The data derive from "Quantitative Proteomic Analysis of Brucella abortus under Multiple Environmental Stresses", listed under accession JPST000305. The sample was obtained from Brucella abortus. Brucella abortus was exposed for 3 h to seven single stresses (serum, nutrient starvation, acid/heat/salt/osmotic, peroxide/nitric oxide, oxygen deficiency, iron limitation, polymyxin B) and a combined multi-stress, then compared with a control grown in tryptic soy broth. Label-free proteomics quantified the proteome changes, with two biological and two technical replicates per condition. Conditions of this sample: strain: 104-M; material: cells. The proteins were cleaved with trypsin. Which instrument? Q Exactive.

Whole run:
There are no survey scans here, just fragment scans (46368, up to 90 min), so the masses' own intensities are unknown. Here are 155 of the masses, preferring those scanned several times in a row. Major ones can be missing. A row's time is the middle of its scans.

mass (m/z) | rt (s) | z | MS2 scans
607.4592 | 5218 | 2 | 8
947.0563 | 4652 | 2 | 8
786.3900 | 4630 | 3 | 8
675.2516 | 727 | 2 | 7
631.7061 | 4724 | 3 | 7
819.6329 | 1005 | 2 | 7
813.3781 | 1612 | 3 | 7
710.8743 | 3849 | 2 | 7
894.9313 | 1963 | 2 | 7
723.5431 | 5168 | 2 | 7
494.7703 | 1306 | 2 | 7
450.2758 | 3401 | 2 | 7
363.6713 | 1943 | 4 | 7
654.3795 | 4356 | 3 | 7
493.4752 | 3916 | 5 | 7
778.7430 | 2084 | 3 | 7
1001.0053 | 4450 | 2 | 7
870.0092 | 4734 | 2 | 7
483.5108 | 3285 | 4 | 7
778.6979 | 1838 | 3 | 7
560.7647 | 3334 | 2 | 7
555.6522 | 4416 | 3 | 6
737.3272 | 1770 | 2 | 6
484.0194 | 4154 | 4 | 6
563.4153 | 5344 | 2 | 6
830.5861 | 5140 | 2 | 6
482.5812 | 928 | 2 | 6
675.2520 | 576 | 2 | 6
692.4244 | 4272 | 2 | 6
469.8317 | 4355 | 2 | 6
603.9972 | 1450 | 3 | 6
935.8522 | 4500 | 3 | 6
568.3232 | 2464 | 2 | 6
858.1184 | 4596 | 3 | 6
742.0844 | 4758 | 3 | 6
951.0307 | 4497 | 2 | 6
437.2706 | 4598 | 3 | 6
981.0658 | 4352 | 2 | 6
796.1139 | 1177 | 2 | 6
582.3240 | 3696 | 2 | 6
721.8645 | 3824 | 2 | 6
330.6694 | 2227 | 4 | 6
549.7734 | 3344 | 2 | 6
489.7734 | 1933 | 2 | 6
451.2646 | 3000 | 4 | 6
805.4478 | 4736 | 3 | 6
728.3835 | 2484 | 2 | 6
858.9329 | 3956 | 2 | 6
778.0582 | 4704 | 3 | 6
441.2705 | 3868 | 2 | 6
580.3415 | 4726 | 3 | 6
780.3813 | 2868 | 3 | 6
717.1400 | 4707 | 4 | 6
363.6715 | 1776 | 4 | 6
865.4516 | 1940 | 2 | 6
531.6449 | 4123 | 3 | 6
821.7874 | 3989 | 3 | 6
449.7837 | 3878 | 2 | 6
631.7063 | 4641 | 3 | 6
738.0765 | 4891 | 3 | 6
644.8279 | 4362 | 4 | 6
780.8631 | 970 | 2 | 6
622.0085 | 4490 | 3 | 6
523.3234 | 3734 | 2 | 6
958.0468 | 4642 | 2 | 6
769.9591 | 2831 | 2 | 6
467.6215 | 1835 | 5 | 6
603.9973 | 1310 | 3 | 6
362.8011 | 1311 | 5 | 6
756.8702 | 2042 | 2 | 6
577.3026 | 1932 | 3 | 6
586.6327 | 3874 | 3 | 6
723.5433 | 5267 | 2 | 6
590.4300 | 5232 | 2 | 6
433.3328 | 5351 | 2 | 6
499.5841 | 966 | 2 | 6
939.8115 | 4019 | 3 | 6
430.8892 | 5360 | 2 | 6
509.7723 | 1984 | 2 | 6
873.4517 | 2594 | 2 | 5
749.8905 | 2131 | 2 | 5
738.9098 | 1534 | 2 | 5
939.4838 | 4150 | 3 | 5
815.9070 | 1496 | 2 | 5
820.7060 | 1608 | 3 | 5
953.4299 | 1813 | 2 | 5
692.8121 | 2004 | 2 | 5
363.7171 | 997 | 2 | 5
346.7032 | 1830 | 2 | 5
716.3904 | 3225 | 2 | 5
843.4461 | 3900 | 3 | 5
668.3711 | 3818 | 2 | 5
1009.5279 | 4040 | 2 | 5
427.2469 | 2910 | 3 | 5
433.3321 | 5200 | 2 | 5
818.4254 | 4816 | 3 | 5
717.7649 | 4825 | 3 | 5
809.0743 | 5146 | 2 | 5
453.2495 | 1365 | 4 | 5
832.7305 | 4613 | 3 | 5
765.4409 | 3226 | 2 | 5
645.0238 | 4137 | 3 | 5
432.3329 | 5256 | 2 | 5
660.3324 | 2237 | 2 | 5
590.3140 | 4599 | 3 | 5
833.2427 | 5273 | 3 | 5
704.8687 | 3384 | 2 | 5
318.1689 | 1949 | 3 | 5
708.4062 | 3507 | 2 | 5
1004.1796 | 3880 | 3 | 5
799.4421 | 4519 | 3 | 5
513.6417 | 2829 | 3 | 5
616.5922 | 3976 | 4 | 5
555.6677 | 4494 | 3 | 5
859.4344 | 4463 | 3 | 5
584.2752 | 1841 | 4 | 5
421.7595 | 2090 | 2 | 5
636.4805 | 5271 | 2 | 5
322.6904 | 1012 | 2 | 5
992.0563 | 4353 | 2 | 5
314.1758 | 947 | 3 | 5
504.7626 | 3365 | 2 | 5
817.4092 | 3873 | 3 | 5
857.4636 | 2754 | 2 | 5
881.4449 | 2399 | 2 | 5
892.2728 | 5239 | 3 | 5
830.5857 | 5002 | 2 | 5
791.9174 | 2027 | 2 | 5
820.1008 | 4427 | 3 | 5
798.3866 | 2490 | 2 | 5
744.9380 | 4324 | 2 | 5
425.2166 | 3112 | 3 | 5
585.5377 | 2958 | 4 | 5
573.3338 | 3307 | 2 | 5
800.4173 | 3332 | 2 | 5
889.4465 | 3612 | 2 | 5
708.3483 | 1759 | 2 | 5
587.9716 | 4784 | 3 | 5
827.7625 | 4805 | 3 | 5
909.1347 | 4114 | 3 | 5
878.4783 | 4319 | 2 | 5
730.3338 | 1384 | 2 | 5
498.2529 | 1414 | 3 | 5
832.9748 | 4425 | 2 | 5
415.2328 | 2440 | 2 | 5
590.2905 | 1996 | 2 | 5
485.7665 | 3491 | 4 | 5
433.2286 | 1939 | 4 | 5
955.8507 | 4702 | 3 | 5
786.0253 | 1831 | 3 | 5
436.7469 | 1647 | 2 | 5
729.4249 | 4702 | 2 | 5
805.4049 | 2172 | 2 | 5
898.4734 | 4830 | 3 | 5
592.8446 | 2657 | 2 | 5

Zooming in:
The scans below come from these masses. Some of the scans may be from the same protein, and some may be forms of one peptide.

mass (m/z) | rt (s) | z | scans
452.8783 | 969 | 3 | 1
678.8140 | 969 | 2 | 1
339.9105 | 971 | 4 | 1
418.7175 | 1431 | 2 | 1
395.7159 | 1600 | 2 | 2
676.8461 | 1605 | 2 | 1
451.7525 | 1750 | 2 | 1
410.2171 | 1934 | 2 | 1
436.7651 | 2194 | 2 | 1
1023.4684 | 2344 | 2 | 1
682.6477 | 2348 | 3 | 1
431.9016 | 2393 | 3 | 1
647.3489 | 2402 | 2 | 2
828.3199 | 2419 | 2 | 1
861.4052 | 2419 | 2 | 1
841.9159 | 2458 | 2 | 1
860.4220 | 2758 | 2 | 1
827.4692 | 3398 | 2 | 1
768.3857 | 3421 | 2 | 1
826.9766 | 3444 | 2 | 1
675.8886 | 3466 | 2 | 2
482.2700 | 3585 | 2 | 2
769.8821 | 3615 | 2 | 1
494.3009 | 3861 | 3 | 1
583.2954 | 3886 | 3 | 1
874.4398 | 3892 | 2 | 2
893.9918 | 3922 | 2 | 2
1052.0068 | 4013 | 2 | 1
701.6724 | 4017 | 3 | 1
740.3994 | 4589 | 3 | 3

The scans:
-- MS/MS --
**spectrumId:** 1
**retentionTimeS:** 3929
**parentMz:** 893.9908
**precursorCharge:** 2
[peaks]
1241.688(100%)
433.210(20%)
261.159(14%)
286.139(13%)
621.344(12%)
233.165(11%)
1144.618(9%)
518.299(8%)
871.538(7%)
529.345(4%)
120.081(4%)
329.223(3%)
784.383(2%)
Peak annotations: 529.345 y5+, 871.538 y8+ +TQI, 1144.618 y11+ +GSE, 1241.688 y12+ +P, 621.344 y12++, 261.159 b2+ +FL, 433.210 b4+ +GD, 233.165 a2+, 286.139 internal-LGD, 120.081 immonium F
Peptide call: FLGDIPGSETQIAVALR
Probability correct: 0.90
From: Amino acid ABC transporter, periplasmic amino acid-binding protein (BruAb2_0594, Q578C7)

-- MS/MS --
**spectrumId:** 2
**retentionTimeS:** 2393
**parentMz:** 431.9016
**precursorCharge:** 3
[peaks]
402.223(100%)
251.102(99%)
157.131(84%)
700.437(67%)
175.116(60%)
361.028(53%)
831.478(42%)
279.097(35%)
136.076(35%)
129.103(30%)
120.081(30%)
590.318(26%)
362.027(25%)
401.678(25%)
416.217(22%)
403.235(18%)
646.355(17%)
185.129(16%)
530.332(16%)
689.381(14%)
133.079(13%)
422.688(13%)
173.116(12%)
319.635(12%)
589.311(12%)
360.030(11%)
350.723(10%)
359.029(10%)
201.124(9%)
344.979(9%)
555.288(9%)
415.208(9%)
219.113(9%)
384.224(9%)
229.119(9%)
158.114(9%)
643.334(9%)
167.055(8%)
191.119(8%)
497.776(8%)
Peak annotations: 530.332 y5+, 700.437 y7+ +GL, 350.723 y7++, 831.478 y8+ +M, 497.776 y9++ +Y, 555.288 y10++ +D, 185.129 b2+ +AL, 129.103 y1-H2O+, 384.224 y4-H2O+, 136.076 immonium Y
Peptide call: ALDYMGLKPGTK
Probability correct: 0.90
From: 3-isopropylmalate dehydratase large subunit (leuC, Q57AZ0)

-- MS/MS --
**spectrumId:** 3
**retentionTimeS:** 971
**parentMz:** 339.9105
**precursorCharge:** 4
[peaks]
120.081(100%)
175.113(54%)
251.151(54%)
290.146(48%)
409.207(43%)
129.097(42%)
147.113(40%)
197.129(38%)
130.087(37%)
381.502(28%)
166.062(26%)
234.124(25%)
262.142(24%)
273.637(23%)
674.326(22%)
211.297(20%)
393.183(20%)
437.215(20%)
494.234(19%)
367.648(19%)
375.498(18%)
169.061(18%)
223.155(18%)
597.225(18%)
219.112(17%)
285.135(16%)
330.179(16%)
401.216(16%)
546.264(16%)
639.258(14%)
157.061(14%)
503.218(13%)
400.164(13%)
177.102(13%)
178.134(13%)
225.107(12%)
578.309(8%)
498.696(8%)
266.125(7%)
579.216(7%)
Peak annotations: 147.113 y1+ +K, 262.142 y2+ +D, 409.207 y3+ +F, 546.264 y4+ +H, 273.637 y4++, 674.326 y6+ +GA, 503.218 y9++ +SDE, 381.502 y10+++ +H, 130.087 y1-NH3+, 393.183 y7-H2O++, 197.129 b2-H2O+, 223.155 internal-LH-CO, 251.151 internal-LH, 266.125 internal-GAH, 285.135 internal-HF, 400.164 internal-HFD, 120.081 immonium F
Peptide call: TLHSDEGAHFDK
Probability correct: 0.99
From: 3-isopropylmalate dehydratase large subunit (leuC, Q57AZ0)

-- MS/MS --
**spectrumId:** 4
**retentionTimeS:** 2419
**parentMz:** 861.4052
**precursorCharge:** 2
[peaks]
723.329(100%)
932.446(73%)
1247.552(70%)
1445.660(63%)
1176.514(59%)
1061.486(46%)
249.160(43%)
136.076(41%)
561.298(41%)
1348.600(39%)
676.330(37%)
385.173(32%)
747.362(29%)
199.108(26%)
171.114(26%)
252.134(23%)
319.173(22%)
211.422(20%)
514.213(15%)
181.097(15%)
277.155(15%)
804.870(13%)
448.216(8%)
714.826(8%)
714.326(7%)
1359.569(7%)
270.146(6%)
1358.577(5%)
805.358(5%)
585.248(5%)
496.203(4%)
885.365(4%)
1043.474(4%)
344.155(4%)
Peak annotations: 319.173 y3+ +SGR, 448.216 y4+ +E, 561.298 y5+ +L, 676.330 y6+ +D, 747.362 y7+ +A, 932.446 y9+ +AN, 1061.486 y10+ +E, 1176.514 y11+ +D, 1247.552 y12+ +A, 1348.600 y13+ +T, 1445.660 y14+ +P, 723.329 y14++, 277.155 b2+ +LY, 1043.474 y10-H2O+, 714.326 y14-H2O++, 249.160 a2+, 171.114 internal-PT-CO, 181.097 internal-PT-H2O, 199.108 internal-PT, 252.134 internal-PTA-H2O, 270.146 internal-PTA, 385.173 internal-PTAD, 514.213 internal-PTADE, 585.248 internal-PTADEA, 136.076 immonium Y, 714.826 y14-H2O++ 13C
Peptide call: LYPTADEANADLESGR
Probability correct: 0.99
From: Amino acid ABC transporter, periplasmic amino acid-binding protein (BruAb2_0594, Q578C7)

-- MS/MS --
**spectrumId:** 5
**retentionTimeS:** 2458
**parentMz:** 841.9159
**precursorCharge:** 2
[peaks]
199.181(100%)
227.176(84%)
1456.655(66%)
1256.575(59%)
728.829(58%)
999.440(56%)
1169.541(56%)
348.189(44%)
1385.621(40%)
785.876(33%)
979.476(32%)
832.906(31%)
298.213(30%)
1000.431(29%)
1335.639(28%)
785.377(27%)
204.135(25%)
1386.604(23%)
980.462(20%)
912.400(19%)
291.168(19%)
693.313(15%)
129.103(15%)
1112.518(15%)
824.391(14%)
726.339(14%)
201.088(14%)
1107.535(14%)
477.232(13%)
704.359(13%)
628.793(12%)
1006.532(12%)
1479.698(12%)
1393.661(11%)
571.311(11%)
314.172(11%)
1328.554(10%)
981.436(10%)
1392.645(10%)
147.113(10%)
Peak annotations: no ion series assigned
Peptide call: unknown

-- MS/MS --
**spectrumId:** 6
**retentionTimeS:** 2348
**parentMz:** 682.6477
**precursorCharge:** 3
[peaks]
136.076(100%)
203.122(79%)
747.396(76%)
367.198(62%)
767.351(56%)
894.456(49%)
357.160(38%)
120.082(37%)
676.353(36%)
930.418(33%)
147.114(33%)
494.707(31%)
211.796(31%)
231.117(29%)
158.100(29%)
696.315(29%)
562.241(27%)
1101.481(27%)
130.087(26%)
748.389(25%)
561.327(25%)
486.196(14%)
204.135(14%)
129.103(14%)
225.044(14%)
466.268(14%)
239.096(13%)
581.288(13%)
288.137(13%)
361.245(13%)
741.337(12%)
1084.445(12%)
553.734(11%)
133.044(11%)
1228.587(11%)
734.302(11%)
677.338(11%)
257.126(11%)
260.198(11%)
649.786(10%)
Peak annotations: 147.114 y1+ +K, 204.135 y2+ +G, 367.198 y3+ +Y, 466.268 y4+ +V, 581.288 y5+ +D, 696.315 y6+ +D, 767.351 y7+ +A, 930.418 y8+ +Y, 1101.481 y10+ +GN, 231.117 b2+ +MV, 288.137 b3+ +G, 129.103 y1-H2O+, 130.087 y1-NH3+, 1084.445 y10-NH3+, 203.122 a2+, 257.126 internal-GAQ, 136.076 immonium Y
Peptide call: MVGAQAGTTQGNYADDVYGK
Probability correct: 0.99
From: Amino acid ABC transporter, periplasmic amino acid-binding protein (BruAb2_0594, Q578C7)

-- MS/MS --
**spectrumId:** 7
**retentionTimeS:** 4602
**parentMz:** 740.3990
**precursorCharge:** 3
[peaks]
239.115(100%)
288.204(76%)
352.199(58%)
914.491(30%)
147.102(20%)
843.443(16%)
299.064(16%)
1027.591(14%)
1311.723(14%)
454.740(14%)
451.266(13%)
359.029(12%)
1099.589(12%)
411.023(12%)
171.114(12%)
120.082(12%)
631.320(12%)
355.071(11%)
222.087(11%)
Peak annotations: 288.204 y2+ +IR, 843.443 y7+, 914.491 y8+ +A, 1311.723 y13+, 239.115 b2+ +TH, 352.199 b3+ +L, 451.266 b4+ +V, 454.740 b9++, 120.082 immonium F
Peptide call: THLVSPAMAAAAAIAGHFVDIR
Probability correct: 0.90
From: 3-isopropylmalate dehydratase large subunit (leuC, Q57AZ0)

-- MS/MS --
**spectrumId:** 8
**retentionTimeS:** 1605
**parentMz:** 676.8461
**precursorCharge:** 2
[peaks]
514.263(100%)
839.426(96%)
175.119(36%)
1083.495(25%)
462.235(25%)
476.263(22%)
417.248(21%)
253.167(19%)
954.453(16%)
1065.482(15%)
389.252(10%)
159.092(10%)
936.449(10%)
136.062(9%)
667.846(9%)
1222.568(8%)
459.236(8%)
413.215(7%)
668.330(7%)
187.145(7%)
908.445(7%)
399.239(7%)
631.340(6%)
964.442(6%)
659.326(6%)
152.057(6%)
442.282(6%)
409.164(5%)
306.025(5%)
Peak annotations: 175.119 y1+ +R, 389.252 y3+ +TI, 839.426 y7+, 954.453 y8+ +N[Deamidated], 1083.495 y9+ +E, 399.239 b3+ +IRE, 514.263 b4+ +N[Deamidated], 964.442 b8+, 1065.482 b9+ +T, 936.449 y8-H2O+, 1222.568 y10-NH3+, 253.167 b2-NH3+, 667.846 precursor-H2O++, 668.330 precursor-NH3++
Peptide call: IREN[Deamidated]GTYETIR
Probability correct: 0.99
From: Amino acid ABC transporter, periplasmic amino acid-binding protein (BruAb2_0594, Q578C7)

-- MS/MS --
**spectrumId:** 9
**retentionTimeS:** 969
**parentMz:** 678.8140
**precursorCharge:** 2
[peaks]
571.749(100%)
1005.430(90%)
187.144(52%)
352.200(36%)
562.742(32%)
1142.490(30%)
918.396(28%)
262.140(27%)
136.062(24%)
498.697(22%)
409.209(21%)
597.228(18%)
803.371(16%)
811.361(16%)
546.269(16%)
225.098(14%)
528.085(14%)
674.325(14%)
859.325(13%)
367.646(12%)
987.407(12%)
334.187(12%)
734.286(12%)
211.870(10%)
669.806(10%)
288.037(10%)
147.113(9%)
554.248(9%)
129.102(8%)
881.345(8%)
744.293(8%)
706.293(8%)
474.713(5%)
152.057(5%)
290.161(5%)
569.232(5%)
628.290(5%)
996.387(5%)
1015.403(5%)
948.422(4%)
Same neutral mass as scan 3, at another charge and at about the same time. Shared peaks include that scan's y1+, y2+, y3+, y4+ and y6+.
Peak annotations: 147.113 y1+ +K, 262.140 y2+ +D, 409.209 y3+ +F, 546.269 y4+ +H, 674.325 y6+ +GA, 803.371 y7+ +E, 918.396 y8+ +D, 1005.430 y9+ +S, 1142.490 y10+ +H, 571.749 y10++, 628.290 y11++ +L, 352.200 b3+ +TLH, 811.361 b8+, 948.422 b9+ +H, 474.713 b9++, 129.102 y1-H2O+, 562.742 y10-H2O++, 334.187 b3-H2O+, 187.144 a2+, 669.806 precursor-H2O++, 225.098 internal-HS
Peptide call: TLHSDEGAHFDK
Probability correct: 0.99
From: 3-isopropylmalate dehydratase large subunit (leuC, Q57AZ0)

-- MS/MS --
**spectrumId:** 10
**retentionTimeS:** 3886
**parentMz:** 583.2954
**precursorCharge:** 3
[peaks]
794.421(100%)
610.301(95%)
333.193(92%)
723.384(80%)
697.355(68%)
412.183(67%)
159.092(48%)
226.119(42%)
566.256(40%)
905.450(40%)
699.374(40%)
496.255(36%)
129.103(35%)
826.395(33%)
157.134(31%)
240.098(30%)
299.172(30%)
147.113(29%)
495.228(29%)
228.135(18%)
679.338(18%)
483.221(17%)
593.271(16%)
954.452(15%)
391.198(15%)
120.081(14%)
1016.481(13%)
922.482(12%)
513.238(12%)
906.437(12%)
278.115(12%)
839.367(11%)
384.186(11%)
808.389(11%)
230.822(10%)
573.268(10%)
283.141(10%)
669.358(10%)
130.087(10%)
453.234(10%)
Peak annotations: 147.113 y1+ +K, 333.193 y2+ +W, 496.255 y3+ +Y, 610.301 y4+ +N, 723.384 y5+ +I, 794.421 y6+ +A, 922.482 y7+ +Q, 483.221 b5+, 697.355 b7+ +TL, 826.395 b8+ +E, 954.452 b9+ +Q, 129.103 y1-H2O+, 130.087 y1-NH3+, 593.271 y4-NH3+, 905.450 y7-NH3+, 453.234 y7-NH3++, 566.256 b6-H2O+, 679.338 b7-H2O+, 808.389 b8-H2O+, 669.358 a7+, 226.119 internal-PQ, 228.135 internal-IN, 278.115 internal-NY, 283.141 internal-PQG, 299.172 internal-AIN, 391.198 internal-INY, 412.183 internal-PQGE, 159.092 immonium W
Peptide call: APQGETLEQAINYWK
Probability correct: 0.99
From: 3-isopropylmalate dehydratase large subunit (leuC, Q57AZ0)

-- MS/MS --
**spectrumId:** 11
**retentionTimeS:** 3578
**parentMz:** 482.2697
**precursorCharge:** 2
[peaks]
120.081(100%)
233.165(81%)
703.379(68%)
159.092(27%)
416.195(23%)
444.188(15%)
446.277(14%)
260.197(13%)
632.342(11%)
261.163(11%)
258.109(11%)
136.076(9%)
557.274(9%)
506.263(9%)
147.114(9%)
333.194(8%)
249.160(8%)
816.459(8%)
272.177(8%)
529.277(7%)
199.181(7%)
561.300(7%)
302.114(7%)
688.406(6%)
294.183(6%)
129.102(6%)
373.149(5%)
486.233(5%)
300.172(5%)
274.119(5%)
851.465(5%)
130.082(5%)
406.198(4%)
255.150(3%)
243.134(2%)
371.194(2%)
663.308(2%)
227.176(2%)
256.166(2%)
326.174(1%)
Peak annotations: 147.114 y1+ +K, 260.197 y2+ +L, 446.277 y3+ +W, 561.300 y4+ +D, 632.342 y5+ +A, 703.379 y6+ +A, 816.459 y7+ +I, 261.163 b2+ +FI, 129.102 y1-H2O+, 233.165 a2+, 256.166 internal-IAA, 258.109 internal-AAD, 272.177 internal-WL-CO, 274.119 internal-DW-CO, 300.172 internal-WL, 302.114 internal-DW, 371.194 internal-IAAD, 373.149 internal-ADW, 444.188 internal-AADW, 486.233 internal-ADWL, 120.081 immonium F, 159.092 immonium W
Peptide call: FIAADWLK
Probability correct: 0.99
From: Amino acid ABC transporter, periplasmic amino acid-binding protein (BruAb2_0594, Q578C7)

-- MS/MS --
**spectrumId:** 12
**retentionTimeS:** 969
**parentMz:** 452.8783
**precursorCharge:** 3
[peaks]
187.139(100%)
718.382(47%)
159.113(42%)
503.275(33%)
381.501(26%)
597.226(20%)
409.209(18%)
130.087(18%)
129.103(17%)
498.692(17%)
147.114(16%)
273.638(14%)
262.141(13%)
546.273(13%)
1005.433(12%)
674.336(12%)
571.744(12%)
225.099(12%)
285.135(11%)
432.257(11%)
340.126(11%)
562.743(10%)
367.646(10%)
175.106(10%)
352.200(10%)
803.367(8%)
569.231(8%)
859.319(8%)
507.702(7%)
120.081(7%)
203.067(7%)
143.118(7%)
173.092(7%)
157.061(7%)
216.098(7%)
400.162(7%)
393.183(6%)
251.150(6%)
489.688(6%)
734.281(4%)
The same neutral mass as scan 3, in a different charge state and at about the same time. The peaks in common include that scan's y1+, y2+, y3+, y4+, y4++, y6+ and y10+++.
Peak annotations: 147.114 y1+ +K, 262.141 y2+ +D, 409.209 y3+ +F, 546.273 y4+ +H, 273.638 y4++, 674.336 y6+ +GA, 803.367 y7+ +E, 1005.433 y9+ +SD, 571.744 y10++ +H, 381.501 y10+++, 352.200 b3+ +TLH, 129.103 y1-H2O+, 130.087 y1-NH3+, 393.183 y7-H2O++, 562.743 y10-H2O++, 340.126 internal-HSD, 400.162 internal-HFD, 120.081 immonium F
Peptide call: TLHSDEGAHFDK
Probability correct: 0.99
From: 3-isopropylmalate dehydratase large subunit (leuC, Q57AZ0)

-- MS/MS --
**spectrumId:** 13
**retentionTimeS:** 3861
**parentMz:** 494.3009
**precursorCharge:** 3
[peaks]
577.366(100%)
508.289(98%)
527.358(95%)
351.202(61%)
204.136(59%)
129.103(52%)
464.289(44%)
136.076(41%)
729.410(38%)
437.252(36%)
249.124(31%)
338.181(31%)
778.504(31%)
Peak annotations: 204.136 y2+ +GK, 351.202 y3+ +F, 464.289 y4+ +L, 577.366 y5+ +L, 338.181 b3+ +ISH, 437.252 b4+ +V, 508.289 b5+ +A, 129.103 y1-H2O+
Peptide call: ISHVAPVSILLFGK
Probability correct: 0.99
From: Transcription elongation factor (BruAb1_0578, Q57EH7)

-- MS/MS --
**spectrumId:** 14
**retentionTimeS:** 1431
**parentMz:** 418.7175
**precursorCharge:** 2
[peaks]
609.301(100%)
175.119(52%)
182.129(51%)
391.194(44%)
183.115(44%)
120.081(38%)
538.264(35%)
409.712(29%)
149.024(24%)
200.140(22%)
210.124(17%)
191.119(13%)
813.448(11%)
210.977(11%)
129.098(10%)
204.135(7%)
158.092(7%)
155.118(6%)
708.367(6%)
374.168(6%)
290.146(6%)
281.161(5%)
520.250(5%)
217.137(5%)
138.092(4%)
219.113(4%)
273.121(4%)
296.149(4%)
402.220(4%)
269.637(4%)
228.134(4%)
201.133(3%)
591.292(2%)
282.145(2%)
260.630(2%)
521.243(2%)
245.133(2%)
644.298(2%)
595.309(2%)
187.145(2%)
Peak annotations: 175.119 y1+ +R, 290.146 y2+ +D, 391.194 y3+ +T, 538.264 y4+ +F, 269.637 y4++, 609.301 y5+ +A, 708.367 y6+ +V, 228.134 b2+ +QV, 158.092 y1-NH3+, 273.121 y2-NH3+, 374.168 y3-NH3+, 520.250 y4-H2O+, 260.630 y4-H2O++, 591.292 y5-H2O+, 296.149 y5-H2O++, 210.124 b2-H2O+, 281.161 b3-H2O+, 282.145 b3-NH3+, 200.140 a2+, 409.712 precursor-H2O++, 191.119 internal-AF-CO, 219.113 internal-AF, 120.081 immonium F
Peptide call: QVAFTDR
Probability correct: 0.99
From: Amino acid ABC transporter, periplasmic amino acid-binding protein (BruAb2_0594, Q578C7)

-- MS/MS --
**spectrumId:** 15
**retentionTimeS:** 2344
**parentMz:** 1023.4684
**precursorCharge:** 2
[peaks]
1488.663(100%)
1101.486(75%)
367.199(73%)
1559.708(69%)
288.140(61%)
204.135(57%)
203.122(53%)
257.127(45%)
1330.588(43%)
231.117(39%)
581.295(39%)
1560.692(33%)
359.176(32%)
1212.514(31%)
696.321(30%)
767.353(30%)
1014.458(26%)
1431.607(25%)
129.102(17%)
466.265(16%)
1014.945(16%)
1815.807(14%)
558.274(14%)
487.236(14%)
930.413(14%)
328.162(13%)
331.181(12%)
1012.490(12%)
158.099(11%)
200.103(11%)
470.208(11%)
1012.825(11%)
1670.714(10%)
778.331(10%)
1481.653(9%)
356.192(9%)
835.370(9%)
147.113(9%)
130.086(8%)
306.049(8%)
The same neutral mass as scan 6, at another charge and at about the same time. The peaks in common include that scan's y2+, y3+, y4+, y5+, y6+, y7+, y8+ and y10+.
Peak annotations: 147.113 y1+ +K, 204.135 y2+ +G, 367.199 y3+ +Y, 466.265 y4+ +V, 581.295 y5+ +D, 696.321 y6+ +D, 767.353 y7+ +A, 930.413 y8+ +Y, 1101.486 y10+ +GN, 1330.588 y12+ +TQ, 1488.663 y14+ +GT, 1559.708 y15+ +A, 1815.807 y18+ +GAQ, 231.117 b2+ +MV, 288.140 b3+ +G, 359.176 b4+ +A, 487.236 b5+ +Q, 558.274 b6+ +A, 129.102 y1-H2O+, 130.086 y1-NH3+, 1212.514 y11-NH3+, 1670.714 y16-NH3+, 835.370 y16-H2O++, 470.208 b5-NH3+, 203.122 a2+, 331.181 a4+, 1014.458 precursor-H2O++, 1014.945 precursor-NH3++, 200.103 internal-AQ, 257.127 internal-GAQ, 328.162 internal-GAQA, 356.192 internal-VGAQ
Peptide call: MVGAQAGTTQGNYADDVYGK
Probability correct: 0.99
From: Amino acid ABC transporter, periplasmic amino acid-binding protein (BruAb2_0594, Q578C7)

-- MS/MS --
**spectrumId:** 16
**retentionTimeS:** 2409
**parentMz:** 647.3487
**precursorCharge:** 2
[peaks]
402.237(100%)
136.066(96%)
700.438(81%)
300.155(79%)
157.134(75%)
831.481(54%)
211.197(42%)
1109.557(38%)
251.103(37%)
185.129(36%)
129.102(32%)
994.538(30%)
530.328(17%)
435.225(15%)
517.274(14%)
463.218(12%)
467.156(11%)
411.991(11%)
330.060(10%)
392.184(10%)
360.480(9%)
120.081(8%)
Same neutral mass as scan 2, in a different charge state and at about the same time. Recurring here: that scan's b2+, y5+, y7+ and y8+.
Peak annotations: 402.237 y4+, 530.328 y5+ +K, 700.438 y7+ +GL, 831.481 y8+ +M, 994.538 y9+ +Y, 1109.557 y10+ +D, 185.129 b2+ +AL, 300.155 b3+ +D, 463.218 b4+ +Y, 129.102 y1-H2O+, 157.134 a2+, 435.225 a4+, 392.184 internal-LDY, 467.156 internal-DYMG
Peptide call: ALDYMGLKPGTK
Probability correct: 0.99
From: 3-isopropylmalate dehydratase large subunit (leuC, Q57AZ0)

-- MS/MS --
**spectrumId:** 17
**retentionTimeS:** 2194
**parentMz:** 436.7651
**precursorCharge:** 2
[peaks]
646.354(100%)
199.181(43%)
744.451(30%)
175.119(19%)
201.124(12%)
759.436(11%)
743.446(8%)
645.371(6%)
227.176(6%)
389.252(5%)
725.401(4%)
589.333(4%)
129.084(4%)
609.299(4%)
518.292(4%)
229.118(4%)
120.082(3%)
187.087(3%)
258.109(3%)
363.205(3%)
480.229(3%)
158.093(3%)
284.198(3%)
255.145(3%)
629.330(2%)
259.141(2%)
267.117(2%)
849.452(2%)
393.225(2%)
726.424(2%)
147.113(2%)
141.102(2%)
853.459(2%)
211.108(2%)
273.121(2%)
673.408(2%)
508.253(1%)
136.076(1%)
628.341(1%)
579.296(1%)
Peak annotations: 175.119 y1+ +R, 389.252 y3+ +LT, 518.292 y4+ +E, 589.333 y5+ +A, 646.354 y6+ +G, 759.436 y7+ +I, 227.176 b2+ +LI, 284.198 b3+ +G, 158.093 y1-NH3+, 259.141 y2-NH3+, 628.341 y6-H2O+, 629.330 y6-NH3+, 199.181 a2+, 258.109 internal-GAE
Peptide call: LIGAELTR
Probability correct: 0.99
From: Medium/long-chain acyl-CoA thioesterase YigI (BruAb2_0823, Q577G8)

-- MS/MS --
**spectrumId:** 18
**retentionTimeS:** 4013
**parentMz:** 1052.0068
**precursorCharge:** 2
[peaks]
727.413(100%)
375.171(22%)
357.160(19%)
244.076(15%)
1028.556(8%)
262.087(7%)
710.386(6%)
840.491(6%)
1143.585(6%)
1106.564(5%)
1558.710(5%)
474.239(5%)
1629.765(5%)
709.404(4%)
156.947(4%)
Peak annotations: 727.413 y7+, 840.491 y8+ +I, 1028.556 y10+ +GM, 1143.585 y11+ +D, 1558.710 y14+ +NDW, 1629.765 y15+ +A, 262.087 b2+ +C[Carbamidomethyl]T, 375.171 b3+ +I, 474.239 b4+ +V, 710.386 y7-NH3+, 244.076 b2-H2O+, 357.160 b3-H2O+
Peptide call: C[Carbamidomethyl]TIVANDWDGMIPGLQANK
Probability correct: 0.90
From: Amino acid ABC transporter, periplasmic amino acid-binding protein (BruAb2_0594, Q578C7)

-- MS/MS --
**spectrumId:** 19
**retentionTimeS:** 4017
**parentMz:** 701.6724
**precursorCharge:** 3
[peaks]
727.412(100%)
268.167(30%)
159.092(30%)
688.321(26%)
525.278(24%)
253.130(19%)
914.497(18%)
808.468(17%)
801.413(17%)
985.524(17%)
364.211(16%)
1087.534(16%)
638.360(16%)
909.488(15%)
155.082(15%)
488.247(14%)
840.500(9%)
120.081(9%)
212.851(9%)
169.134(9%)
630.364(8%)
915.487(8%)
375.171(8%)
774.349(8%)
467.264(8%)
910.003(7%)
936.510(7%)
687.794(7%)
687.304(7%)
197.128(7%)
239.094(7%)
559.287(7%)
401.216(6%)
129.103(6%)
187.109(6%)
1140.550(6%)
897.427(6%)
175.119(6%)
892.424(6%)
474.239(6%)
The same neutral mass as scan 18, in a different charge state and at about the same time. Shared peaks include that scan's b3+, b4+, y7+ and y8+.
Peak annotations: 630.364 y6+, 727.412 y7+ +P, 364.211 y7++, 840.500 y8+ +I, 375.171 b3+ +C[Carbamidomethyl]TI, 474.239 b4+ +V, 774.349 b7+ +AND, 129.103 y1-H2O+, 268.167 internal-IPG, 467.264 internal-PGLQA, 159.092 immonium W
Peptide call: C[Carbamidomethyl]TIVANDWDGMIPGLQANK
Probability correct: 0.90
From: Amino acid ABC transporter, periplasmic amino acid-binding protein (BruAb2_0594, Q578C7)

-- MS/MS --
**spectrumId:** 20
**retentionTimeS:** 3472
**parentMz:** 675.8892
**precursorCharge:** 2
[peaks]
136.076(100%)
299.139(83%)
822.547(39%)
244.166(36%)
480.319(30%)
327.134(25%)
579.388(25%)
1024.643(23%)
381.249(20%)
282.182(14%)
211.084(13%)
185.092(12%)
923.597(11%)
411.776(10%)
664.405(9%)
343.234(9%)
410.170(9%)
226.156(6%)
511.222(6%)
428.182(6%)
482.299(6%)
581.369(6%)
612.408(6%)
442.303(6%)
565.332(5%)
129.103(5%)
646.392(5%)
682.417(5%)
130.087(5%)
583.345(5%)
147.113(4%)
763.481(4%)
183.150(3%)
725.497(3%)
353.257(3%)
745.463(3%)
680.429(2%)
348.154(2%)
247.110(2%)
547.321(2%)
Peak annotations: 147.113 y1+ +K, 244.166 y2+ +P, 343.234 y3+ +V, 442.303 y4+ +V, 612.408 y6+ +AV, 725.497 y7+ +L, 822.547 y8+ +P, 411.776 y8++, 923.597 y9+ +T, 1024.643 y10+ +T, 327.134 b2+ +YY, 428.182 b3+ +T, 129.103 y1-H2O+, 130.087 y1-NH3+, 226.156 y2-H2O+, 410.170 b3-H2O+, 511.222 b4-H2O+, 299.139 a2+, 282.182 internal-PLA, 381.249 internal-PLAV, 480.319 internal-PLAVV, 579.388 internal-PLAVVV, 136.076 immonium Y
Peptide call: YYTTPLAVVVPK
Probability correct: 0.99
From: Amino acid ABC transporter, periplasmic amino acid-binding protein (BruAb2_0594, Q578C7)

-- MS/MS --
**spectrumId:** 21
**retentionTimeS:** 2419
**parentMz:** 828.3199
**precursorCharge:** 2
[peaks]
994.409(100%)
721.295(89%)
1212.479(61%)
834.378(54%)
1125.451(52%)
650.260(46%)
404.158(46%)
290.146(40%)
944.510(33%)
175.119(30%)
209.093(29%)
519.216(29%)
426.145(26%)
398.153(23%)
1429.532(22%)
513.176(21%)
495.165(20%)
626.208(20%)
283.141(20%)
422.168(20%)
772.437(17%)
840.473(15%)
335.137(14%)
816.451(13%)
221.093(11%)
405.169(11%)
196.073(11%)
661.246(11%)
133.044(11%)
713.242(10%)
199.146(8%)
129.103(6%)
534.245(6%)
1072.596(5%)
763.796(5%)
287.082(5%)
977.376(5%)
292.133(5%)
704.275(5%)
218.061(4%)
Peak annotations: 175.119 y1+ +R, 290.146 y2+ +D, 405.169 y3+ +D, 519.216 y4+ +N, 650.260 y5+ +M, 721.295 y6+ +A, 834.378 y7+ +L, 994.409 y8+ +C[Carbamidomethyl], 1125.451 y9+ +M, 1212.479 y10+ +S, 1429.532 y12+ +GC[Carbamidomethyl], 763.796 y13++ +P, 977.376 y8-NH3+, 209.093 b2-H2O+, 426.145 b4-H2O+, 513.176 b5-H2O+, 218.061 internal-GC[Carbamidomethyl], 133.044 immonium C(cam)
Peptide call: EPGC[Carbamidomethyl]SMC[Carbamidomethyl]LAMNDDR
Probability correct: 0.99
From: 3-isopropylmalate dehydratase large subunit (leuC, Q57AZ0)

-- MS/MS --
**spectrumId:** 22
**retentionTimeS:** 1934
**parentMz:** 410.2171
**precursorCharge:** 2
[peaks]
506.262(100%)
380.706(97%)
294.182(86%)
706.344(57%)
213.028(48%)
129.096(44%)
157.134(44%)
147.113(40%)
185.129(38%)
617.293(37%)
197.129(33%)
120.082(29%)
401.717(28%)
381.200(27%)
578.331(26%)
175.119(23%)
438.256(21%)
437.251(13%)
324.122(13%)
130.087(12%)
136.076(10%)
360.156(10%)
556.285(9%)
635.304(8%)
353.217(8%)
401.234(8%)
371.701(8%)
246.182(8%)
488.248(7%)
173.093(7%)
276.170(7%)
Peak annotations: 147.113 y1+ +K, 294.182 y2+ +F, 506.262 y4+ +PD, 635.304 y5+ +E, 706.344 y6+ +A, 185.129 b2+ +IA, 130.087 y1-NH3+, 276.170 y2-H2O+, 488.248 y4-H2O+, 617.293 y5-H2O+, 157.134 a2+, 360.156 internal-PDF, 120.082 immonium F
Peptide call: IAEPDFK
Probability correct: 0.99
From: Medium/long-chain acyl-CoA thioesterase YigI (BruAb2_0823, Q577G8)

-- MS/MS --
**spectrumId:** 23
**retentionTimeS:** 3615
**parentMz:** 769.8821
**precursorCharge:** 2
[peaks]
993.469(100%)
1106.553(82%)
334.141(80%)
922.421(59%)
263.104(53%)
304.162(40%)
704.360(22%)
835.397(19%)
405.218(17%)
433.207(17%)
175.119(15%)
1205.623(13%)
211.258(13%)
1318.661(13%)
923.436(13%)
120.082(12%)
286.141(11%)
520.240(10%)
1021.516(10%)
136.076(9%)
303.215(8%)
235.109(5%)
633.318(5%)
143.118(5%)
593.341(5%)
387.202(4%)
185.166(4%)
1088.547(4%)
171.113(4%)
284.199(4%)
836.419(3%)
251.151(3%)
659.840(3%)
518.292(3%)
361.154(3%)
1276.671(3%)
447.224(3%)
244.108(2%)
Peak annotations: 175.119 y1+ +R, 304.162 y2+ +E, 520.240 y4+ +TD, 633.318 y5+ +I, 922.421 y8+ +SMA, 993.469 y9+ +A, 1106.553 y10+ +I, 1205.623 y11+ +V, 1276.671 y12+ +A, 263.104 b2+ +FD, 334.141 b3+ +A, 433.207 b4+ +V, 704.360 b7+ +IAS, 835.397 b8+ +M, 1088.547 y10-H2O+, 235.109 a2+, 143.118 internal-AV-CO, 171.113 internal-AV, 284.199 internal-AVI, 286.141 internal-DAV, 361.154 internal-ASMA, 120.082 immonium F
Peptide call: FDAVIASMAITDER
Probability correct: 0.99
From: Amino acid ABC transporter, periplasmic amino acid-binding protein (BruAb2_0594, Q578C7)

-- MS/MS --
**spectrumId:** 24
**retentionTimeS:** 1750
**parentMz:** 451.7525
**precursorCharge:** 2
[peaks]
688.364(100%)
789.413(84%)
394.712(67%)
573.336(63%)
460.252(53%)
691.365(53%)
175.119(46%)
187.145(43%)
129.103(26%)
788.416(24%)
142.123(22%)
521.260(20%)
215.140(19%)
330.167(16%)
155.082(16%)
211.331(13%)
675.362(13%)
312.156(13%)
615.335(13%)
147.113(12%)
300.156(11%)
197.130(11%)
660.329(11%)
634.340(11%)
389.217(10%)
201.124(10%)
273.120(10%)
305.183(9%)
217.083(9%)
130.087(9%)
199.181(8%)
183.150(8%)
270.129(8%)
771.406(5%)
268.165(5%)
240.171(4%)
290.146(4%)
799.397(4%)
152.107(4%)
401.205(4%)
Peak annotations: 175.119 y1+ +R, 290.146 y2+ +D, 389.217 y3+ +V, 460.252 y4+ +A, 573.336 y5+ +I, 688.364 y6+ +D, 789.413 y7+ +T, 215.140 b2+ +IT, 330.167 b3+ +D, 273.120 y2-NH3+, 771.406 y7-H2O+, 197.130 b2-H2O+, 312.156 b3-H2O+, 187.145 a2+, 217.083 internal-TD, 300.156 internal-DIA, 401.205 internal-TDIA
Peptide call: ITDIAVDR
Probability correct: 0.99
From: 3-isopropylmalate dehydratase large subunit (leuC, Q57AZ0)
Looks chimeric with: LPGISESAK (2+), giving 147.113 y1+, 268.165 b3+, 305.183 y3+, 521.260 y5+, 634.340 y6+, 691.365 y7+, 788.416 y8+

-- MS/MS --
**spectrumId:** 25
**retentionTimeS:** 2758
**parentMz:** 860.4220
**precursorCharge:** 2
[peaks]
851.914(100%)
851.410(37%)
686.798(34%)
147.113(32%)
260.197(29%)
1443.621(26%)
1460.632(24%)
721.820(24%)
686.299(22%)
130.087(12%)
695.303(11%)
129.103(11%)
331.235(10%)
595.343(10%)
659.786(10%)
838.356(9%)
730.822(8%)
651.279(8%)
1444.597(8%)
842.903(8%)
Peak annotations: 147.113 y1+ +K, 260.197 y2+ +I, 331.235 y3+ +A, 595.343 y10++, 659.786 b11++, 695.303 b12++ +A, 1460.632 b13+ +A, 730.822 b13++, 129.103 y1-H2O+, 130.087 y1-NH3+, 651.279 b11-NH3++, 686.299 b12-H2O++, 686.798 b12-NH3++, 1443.621 b13-NH3+, 721.820 b13-H2O++, 851.410 precursor-H2O++, 851.914 precursor-NH3++
Peptide call: QGDDDLREQFNAAIK
Probability correct: 0.90
From: Amino acid ABC transporter, periplasmic amino acid-binding protein (BruAb2_0594, Q578C7)

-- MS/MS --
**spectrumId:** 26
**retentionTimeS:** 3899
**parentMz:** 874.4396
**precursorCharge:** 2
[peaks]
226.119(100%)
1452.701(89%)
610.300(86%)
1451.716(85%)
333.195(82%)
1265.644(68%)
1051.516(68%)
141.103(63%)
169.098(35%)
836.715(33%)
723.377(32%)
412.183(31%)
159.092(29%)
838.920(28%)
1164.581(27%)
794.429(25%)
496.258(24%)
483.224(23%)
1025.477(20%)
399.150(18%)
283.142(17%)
The same neutral mass as scan 10, in a different charge state and at about the same time. Shared peaks include scan 10's b5+, y2+, y3+, y4+, y5+ and y6+.
Peak annotations: 333.195 y2+ +WK, 496.258 y3+ +Y, 610.300 y4+ +N, 723.377 y5+ +I, 794.429 y6+ +A, 1051.516 y8+ +EQ, 1265.644 y10+ +TL, 1451.716 y12+ +GE, 838.920 y14++ +PQ, 169.098 b2+ +AP, 483.224 b5+ +QGE, 1025.477 b10+, 141.103 a2+, 226.119 internal-PQ, 283.142 internal-PQG, 412.183 internal-PQGE, 159.092 immonium W
Peptide call: APQGETLEQAINYWK
Probability correct: 0.99
From: 3-isopropylmalate dehydratase large subunit (leuC, Q57AZ0)

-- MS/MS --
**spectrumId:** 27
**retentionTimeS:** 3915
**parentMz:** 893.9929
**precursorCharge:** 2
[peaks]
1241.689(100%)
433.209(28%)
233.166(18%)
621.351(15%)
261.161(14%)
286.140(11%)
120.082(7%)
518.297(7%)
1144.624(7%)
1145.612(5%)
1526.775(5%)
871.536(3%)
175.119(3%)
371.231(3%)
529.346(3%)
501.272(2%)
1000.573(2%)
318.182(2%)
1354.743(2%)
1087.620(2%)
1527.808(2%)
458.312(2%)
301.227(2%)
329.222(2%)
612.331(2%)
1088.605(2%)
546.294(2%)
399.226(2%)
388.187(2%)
Same precursor as scan 1 and at about the same time. Recurring here: scan 1's b2+, b4+, y5+, y8+, y11+, y12+ and y12++.
Peak annotations: 175.119 y1+ +R, 458.312 y4+ +VAL, 529.346 y5+ +A, 871.536 y8+ +TQI, 1000.573 y9+ +E, 1087.620 y10+ +S, 1144.624 y11+ +G, 1241.689 y12+ +P, 621.351 y12++, 261.161 b2+ +FL, 318.182 b3+ +G, 433.209 b4+ +D, 546.294 b5+ +I, 612.331 y12-H2O++, 233.166 a2+, 518.297 a5+, 286.140 internal-LGD, 399.226 internal-LGDI, 120.082 immonium F
Peptide call: FLGDIPGSETQIAVALR
Probability correct: 0.99
From: Amino acid ABC transporter, periplasmic amino acid-binding protein (BruAb2_0594, Q578C7)

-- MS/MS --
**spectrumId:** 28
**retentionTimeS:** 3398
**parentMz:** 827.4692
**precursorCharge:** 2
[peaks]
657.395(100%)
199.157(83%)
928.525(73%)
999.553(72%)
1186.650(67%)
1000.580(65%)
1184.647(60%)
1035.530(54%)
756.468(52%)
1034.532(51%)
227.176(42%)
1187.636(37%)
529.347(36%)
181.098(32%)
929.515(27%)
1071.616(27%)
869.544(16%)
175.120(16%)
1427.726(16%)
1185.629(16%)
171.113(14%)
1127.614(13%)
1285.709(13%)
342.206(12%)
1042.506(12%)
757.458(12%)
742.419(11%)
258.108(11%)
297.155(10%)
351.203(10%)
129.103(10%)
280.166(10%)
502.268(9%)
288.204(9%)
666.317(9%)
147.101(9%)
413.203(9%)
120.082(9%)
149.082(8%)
Peak annotations: 657.395 y7+, 756.468 y8+ +V, 869.544 y9+ +I, 1000.580 y10+ +M, 1071.616 y11+ +A, 1186.650 y12+ +N[Deamidated], 1285.709 y13+ +V, 742.419 y15++ +PT, 171.113 b2+ +VA, 129.103 y1-H2O+, 351.203 b4-H2O+, 413.203 internal-PTVN[Deamidated]
Peptide call: VAPTVN[Deamidated]AMIVPGSGLVK
Probability correct: 0.99
From: 3-isopropylmalate dehydratase large subunit (leuC, Q57AZ0)

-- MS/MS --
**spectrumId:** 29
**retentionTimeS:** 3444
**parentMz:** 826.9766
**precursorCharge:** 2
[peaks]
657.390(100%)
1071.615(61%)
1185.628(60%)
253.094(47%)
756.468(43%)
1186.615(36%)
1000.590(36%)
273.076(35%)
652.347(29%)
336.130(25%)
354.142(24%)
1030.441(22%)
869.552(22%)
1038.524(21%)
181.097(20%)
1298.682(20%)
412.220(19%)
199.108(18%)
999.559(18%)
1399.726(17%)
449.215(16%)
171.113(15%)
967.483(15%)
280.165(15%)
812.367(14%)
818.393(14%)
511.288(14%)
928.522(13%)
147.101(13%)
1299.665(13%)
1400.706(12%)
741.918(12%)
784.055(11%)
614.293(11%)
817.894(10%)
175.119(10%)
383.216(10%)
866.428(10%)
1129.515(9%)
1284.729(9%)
Compared with scan 28, the neutral mass is about 0.99 Da lighter. Shared peaks include that scan's b2+, y7+, y8+, y9+, y10+ and y11+. Moved by the same mass, divided by the ion's charge: scan 28's y13+ to 1284.729, y15++ to 741.918.
Peak annotations: 657.390 y7+, 756.468 y8+ +V, 869.552 y9+ +I, 1000.590 y10+ +M, 1071.615 y11+ +A, 1284.729 y13+ +VN, 741.918 y15++ +PT, 171.113 b2+ +VA, 412.220 internal-PTVN, 511.288 internal-PGSGLV, 614.293 internal-PTVNAM
Peptide call: VAPTVNAMIVPGSGLVK
Probability correct: 0.90
From: 3-isopropylmalate dehydratase large subunit (leuC, Q57AZ0)

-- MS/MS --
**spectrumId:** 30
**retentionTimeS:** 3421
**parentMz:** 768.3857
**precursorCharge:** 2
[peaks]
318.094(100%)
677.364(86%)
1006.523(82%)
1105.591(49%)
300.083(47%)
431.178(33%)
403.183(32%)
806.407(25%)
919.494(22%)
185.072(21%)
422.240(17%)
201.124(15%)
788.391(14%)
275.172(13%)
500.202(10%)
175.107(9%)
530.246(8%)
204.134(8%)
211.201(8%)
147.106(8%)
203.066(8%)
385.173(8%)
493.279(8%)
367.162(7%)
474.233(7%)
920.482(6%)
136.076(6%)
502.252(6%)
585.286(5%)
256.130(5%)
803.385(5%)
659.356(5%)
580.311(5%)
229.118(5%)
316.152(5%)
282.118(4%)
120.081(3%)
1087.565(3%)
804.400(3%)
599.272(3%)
Peak annotations: 204.134 y2+ +GK, 275.172 y3+ +A, 422.240 y4+ +F, 493.279 y5+ +A, 580.311 y6+ +S, 677.364 y7+ +P, 806.407 y8+ +E, 919.494 y9+ +L, 1006.523 y10+ +S, 1105.591 y11+ +V, 203.066 b2+ +DS, 318.094 b3+ +D, 431.178 b4+ +I, 530.246 b5+ +V, 659.356 y7-H2O+, 788.391 y8-H2O+, 300.083 b3-H2O+, 599.272 b6-H2O+, 403.183 a4+, 502.252 a5+, 201.124 internal-SL, 229.118 internal-DI, 256.130 internal-PSA, 316.152 internal-SDI, 385.173 internal-EPSA, 474.233 internal-PSAFA, 120.081 immonium F
Peptide call: DSDIVSLEPSAFAGK
Probability correct: 0.99
From: Amino acid ABC transporter, periplasmic amino acid-binding protein (BruAb2_0594, Q578C7)

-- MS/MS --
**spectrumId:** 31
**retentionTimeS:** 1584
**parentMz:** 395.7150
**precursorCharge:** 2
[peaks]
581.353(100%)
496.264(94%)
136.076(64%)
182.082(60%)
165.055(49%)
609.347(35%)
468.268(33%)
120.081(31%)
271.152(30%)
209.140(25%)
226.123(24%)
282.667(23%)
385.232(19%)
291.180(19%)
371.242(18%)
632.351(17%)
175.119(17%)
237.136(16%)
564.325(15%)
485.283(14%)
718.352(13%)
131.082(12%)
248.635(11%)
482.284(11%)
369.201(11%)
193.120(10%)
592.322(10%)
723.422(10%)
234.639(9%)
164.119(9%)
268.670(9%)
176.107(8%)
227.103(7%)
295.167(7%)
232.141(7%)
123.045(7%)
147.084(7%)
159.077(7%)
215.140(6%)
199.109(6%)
Peak annotations: 175.119 y1+ +R, 371.242 y3+ +PV, 485.283 y4+ +N, 632.351 y5+ +F, 159.077 b2+ +SA, 131.082 a2+, 120.081 immonium F
Peptide call: SAFNPVR
Probability correct: 0.65
From: Nickel import ATP-binding protein NikD (nikD, Q578S8), if the peptide is right

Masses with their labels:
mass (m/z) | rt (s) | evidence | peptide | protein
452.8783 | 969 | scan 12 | TLHSDEGAHFDK | leuC
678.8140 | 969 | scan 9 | TLHSDEGAHFDK | leuC
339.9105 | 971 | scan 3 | TLHSDEGAHFDK | leuC
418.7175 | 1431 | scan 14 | QVAFTDR | Amino acid ABC transporter, periplasmic amino acid-binding protein (Q578C7)
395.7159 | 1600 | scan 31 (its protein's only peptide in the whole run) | SAFNPVR (uncertain) | nikD, if the peptide is right (rests on one peptide)
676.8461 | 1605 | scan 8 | IREN[Deamidated]GTYETIR | Amino acid ABC transporter, periplasmic amino acid-binding protein (Q578C7)
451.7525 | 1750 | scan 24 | ITDIAVDR | leuC
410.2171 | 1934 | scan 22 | IAEPDFK | Medium/long-chain acyl-CoA thioesterase YigI (Q577G8)
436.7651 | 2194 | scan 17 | LIGAELTR | Medium/long-chain acyl-CoA thioesterase YigI (Q577G8)
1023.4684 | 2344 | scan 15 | MVGAQAGTTQGNYADDVYGK | Amino acid ABC transporter, periplasmic amino acid-binding protein (Q578C7)
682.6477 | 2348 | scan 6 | MVGAQAGTTQGNYADDVYGK | Amino acid ABC transporter, periplasmic amino acid-binding protein (Q578C7)
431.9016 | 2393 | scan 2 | ALDYMGLKPGTK | leuC
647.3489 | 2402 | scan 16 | ALDYMGLKPGTK | leuC
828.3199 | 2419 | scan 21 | EPGC[Carbamidomethyl]SMC[Carbamidomethyl]LAMNDDR | leuC
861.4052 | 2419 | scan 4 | LYPTADEANADLESGR | Amino acid ABC transporter, periplasmic amino acid-binding protein (Q578C7)
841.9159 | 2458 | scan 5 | unlabelled | -
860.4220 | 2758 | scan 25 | QGDDDLREQFNAAIK | Amino acid ABC transporter, periplasmic amino acid-binding protein (Q578C7)
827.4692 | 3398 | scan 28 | VAPTVN[Deamidated]AMIVPGSGLVK | leuC
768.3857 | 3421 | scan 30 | DSDIVSLEPSAFAGK | Amino acid ABC transporter, periplasmic amino acid-binding protein (Q578C7)
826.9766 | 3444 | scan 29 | VAPTVNAMIVPGSGLVK | leuC
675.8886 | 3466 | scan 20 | YYTTPLAVVVPK | Amino acid ABC transporter, periplasmic amino acid-binding protein (Q578C7)
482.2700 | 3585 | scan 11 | FIAADWLK | Amino acid ABC transporter, periplasmic amino acid-binding protein (Q578C7)
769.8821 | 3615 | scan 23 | FDAVIASMAITDER | Amino acid ABC transporter, periplasmic amino acid-binding protein (Q578C7)
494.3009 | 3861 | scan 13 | ISHVAPVSILLFGK | Transcription elongation factor (Q57EH7)
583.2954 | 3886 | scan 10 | APQGETLEQAINYWK | leuC
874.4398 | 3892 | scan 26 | APQGETLEQAINYWK | leuC
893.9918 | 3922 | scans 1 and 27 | FLGDIPGSETQIAVALR | Amino acid ABC transporter, periplasmic amino acid-binding protein (Q578C7)
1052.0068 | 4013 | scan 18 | C[Carbamidomethyl]TIVANDWDGMIPGLQANK | Amino acid ABC transporter, periplasmic amino acid-binding protein (Q578C7)
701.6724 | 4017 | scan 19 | C[Carbamidomethyl]TIVANDWDGMIPGLQANK | Amino acid ABC transporter, periplasmic amino acid-binding protein (Q578C7)
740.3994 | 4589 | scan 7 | THLVSPAMAAAAAIAGHFVDIR | leuC

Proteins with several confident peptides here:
- Scans 1, 4, 6, 8, 11, 14, 15, 18, 19, 20, 23, 25, 27 and 30: 11 peptides of Amino acid ABC transporter, periplasmic amino acid-binding protein (BruAb2_0594, Q578C7). These scans cover residues 70-102, 105-158, 165-180, 189-196, 205-236 and 238-248 of its 257 residues.
- Scans 2, 3, 7, 9, 10, 12, 16, 21, 24, 26, 28 and 29: 7 peptides of 3-isopropylmalate dehydratase large subunit (leuC, Q57AZ0). These scans cover residues 252-278, 325-344, 370-386, 407-420 and 445-466 of its 469 residues.
- Scans 17 and 22: 2 peptides of Medium/long-chain acyl-CoA thioesterase YigI (BruAb2_0823, Q577G8). These scans cover residues 6-12 and 27-34 of its 151 residues.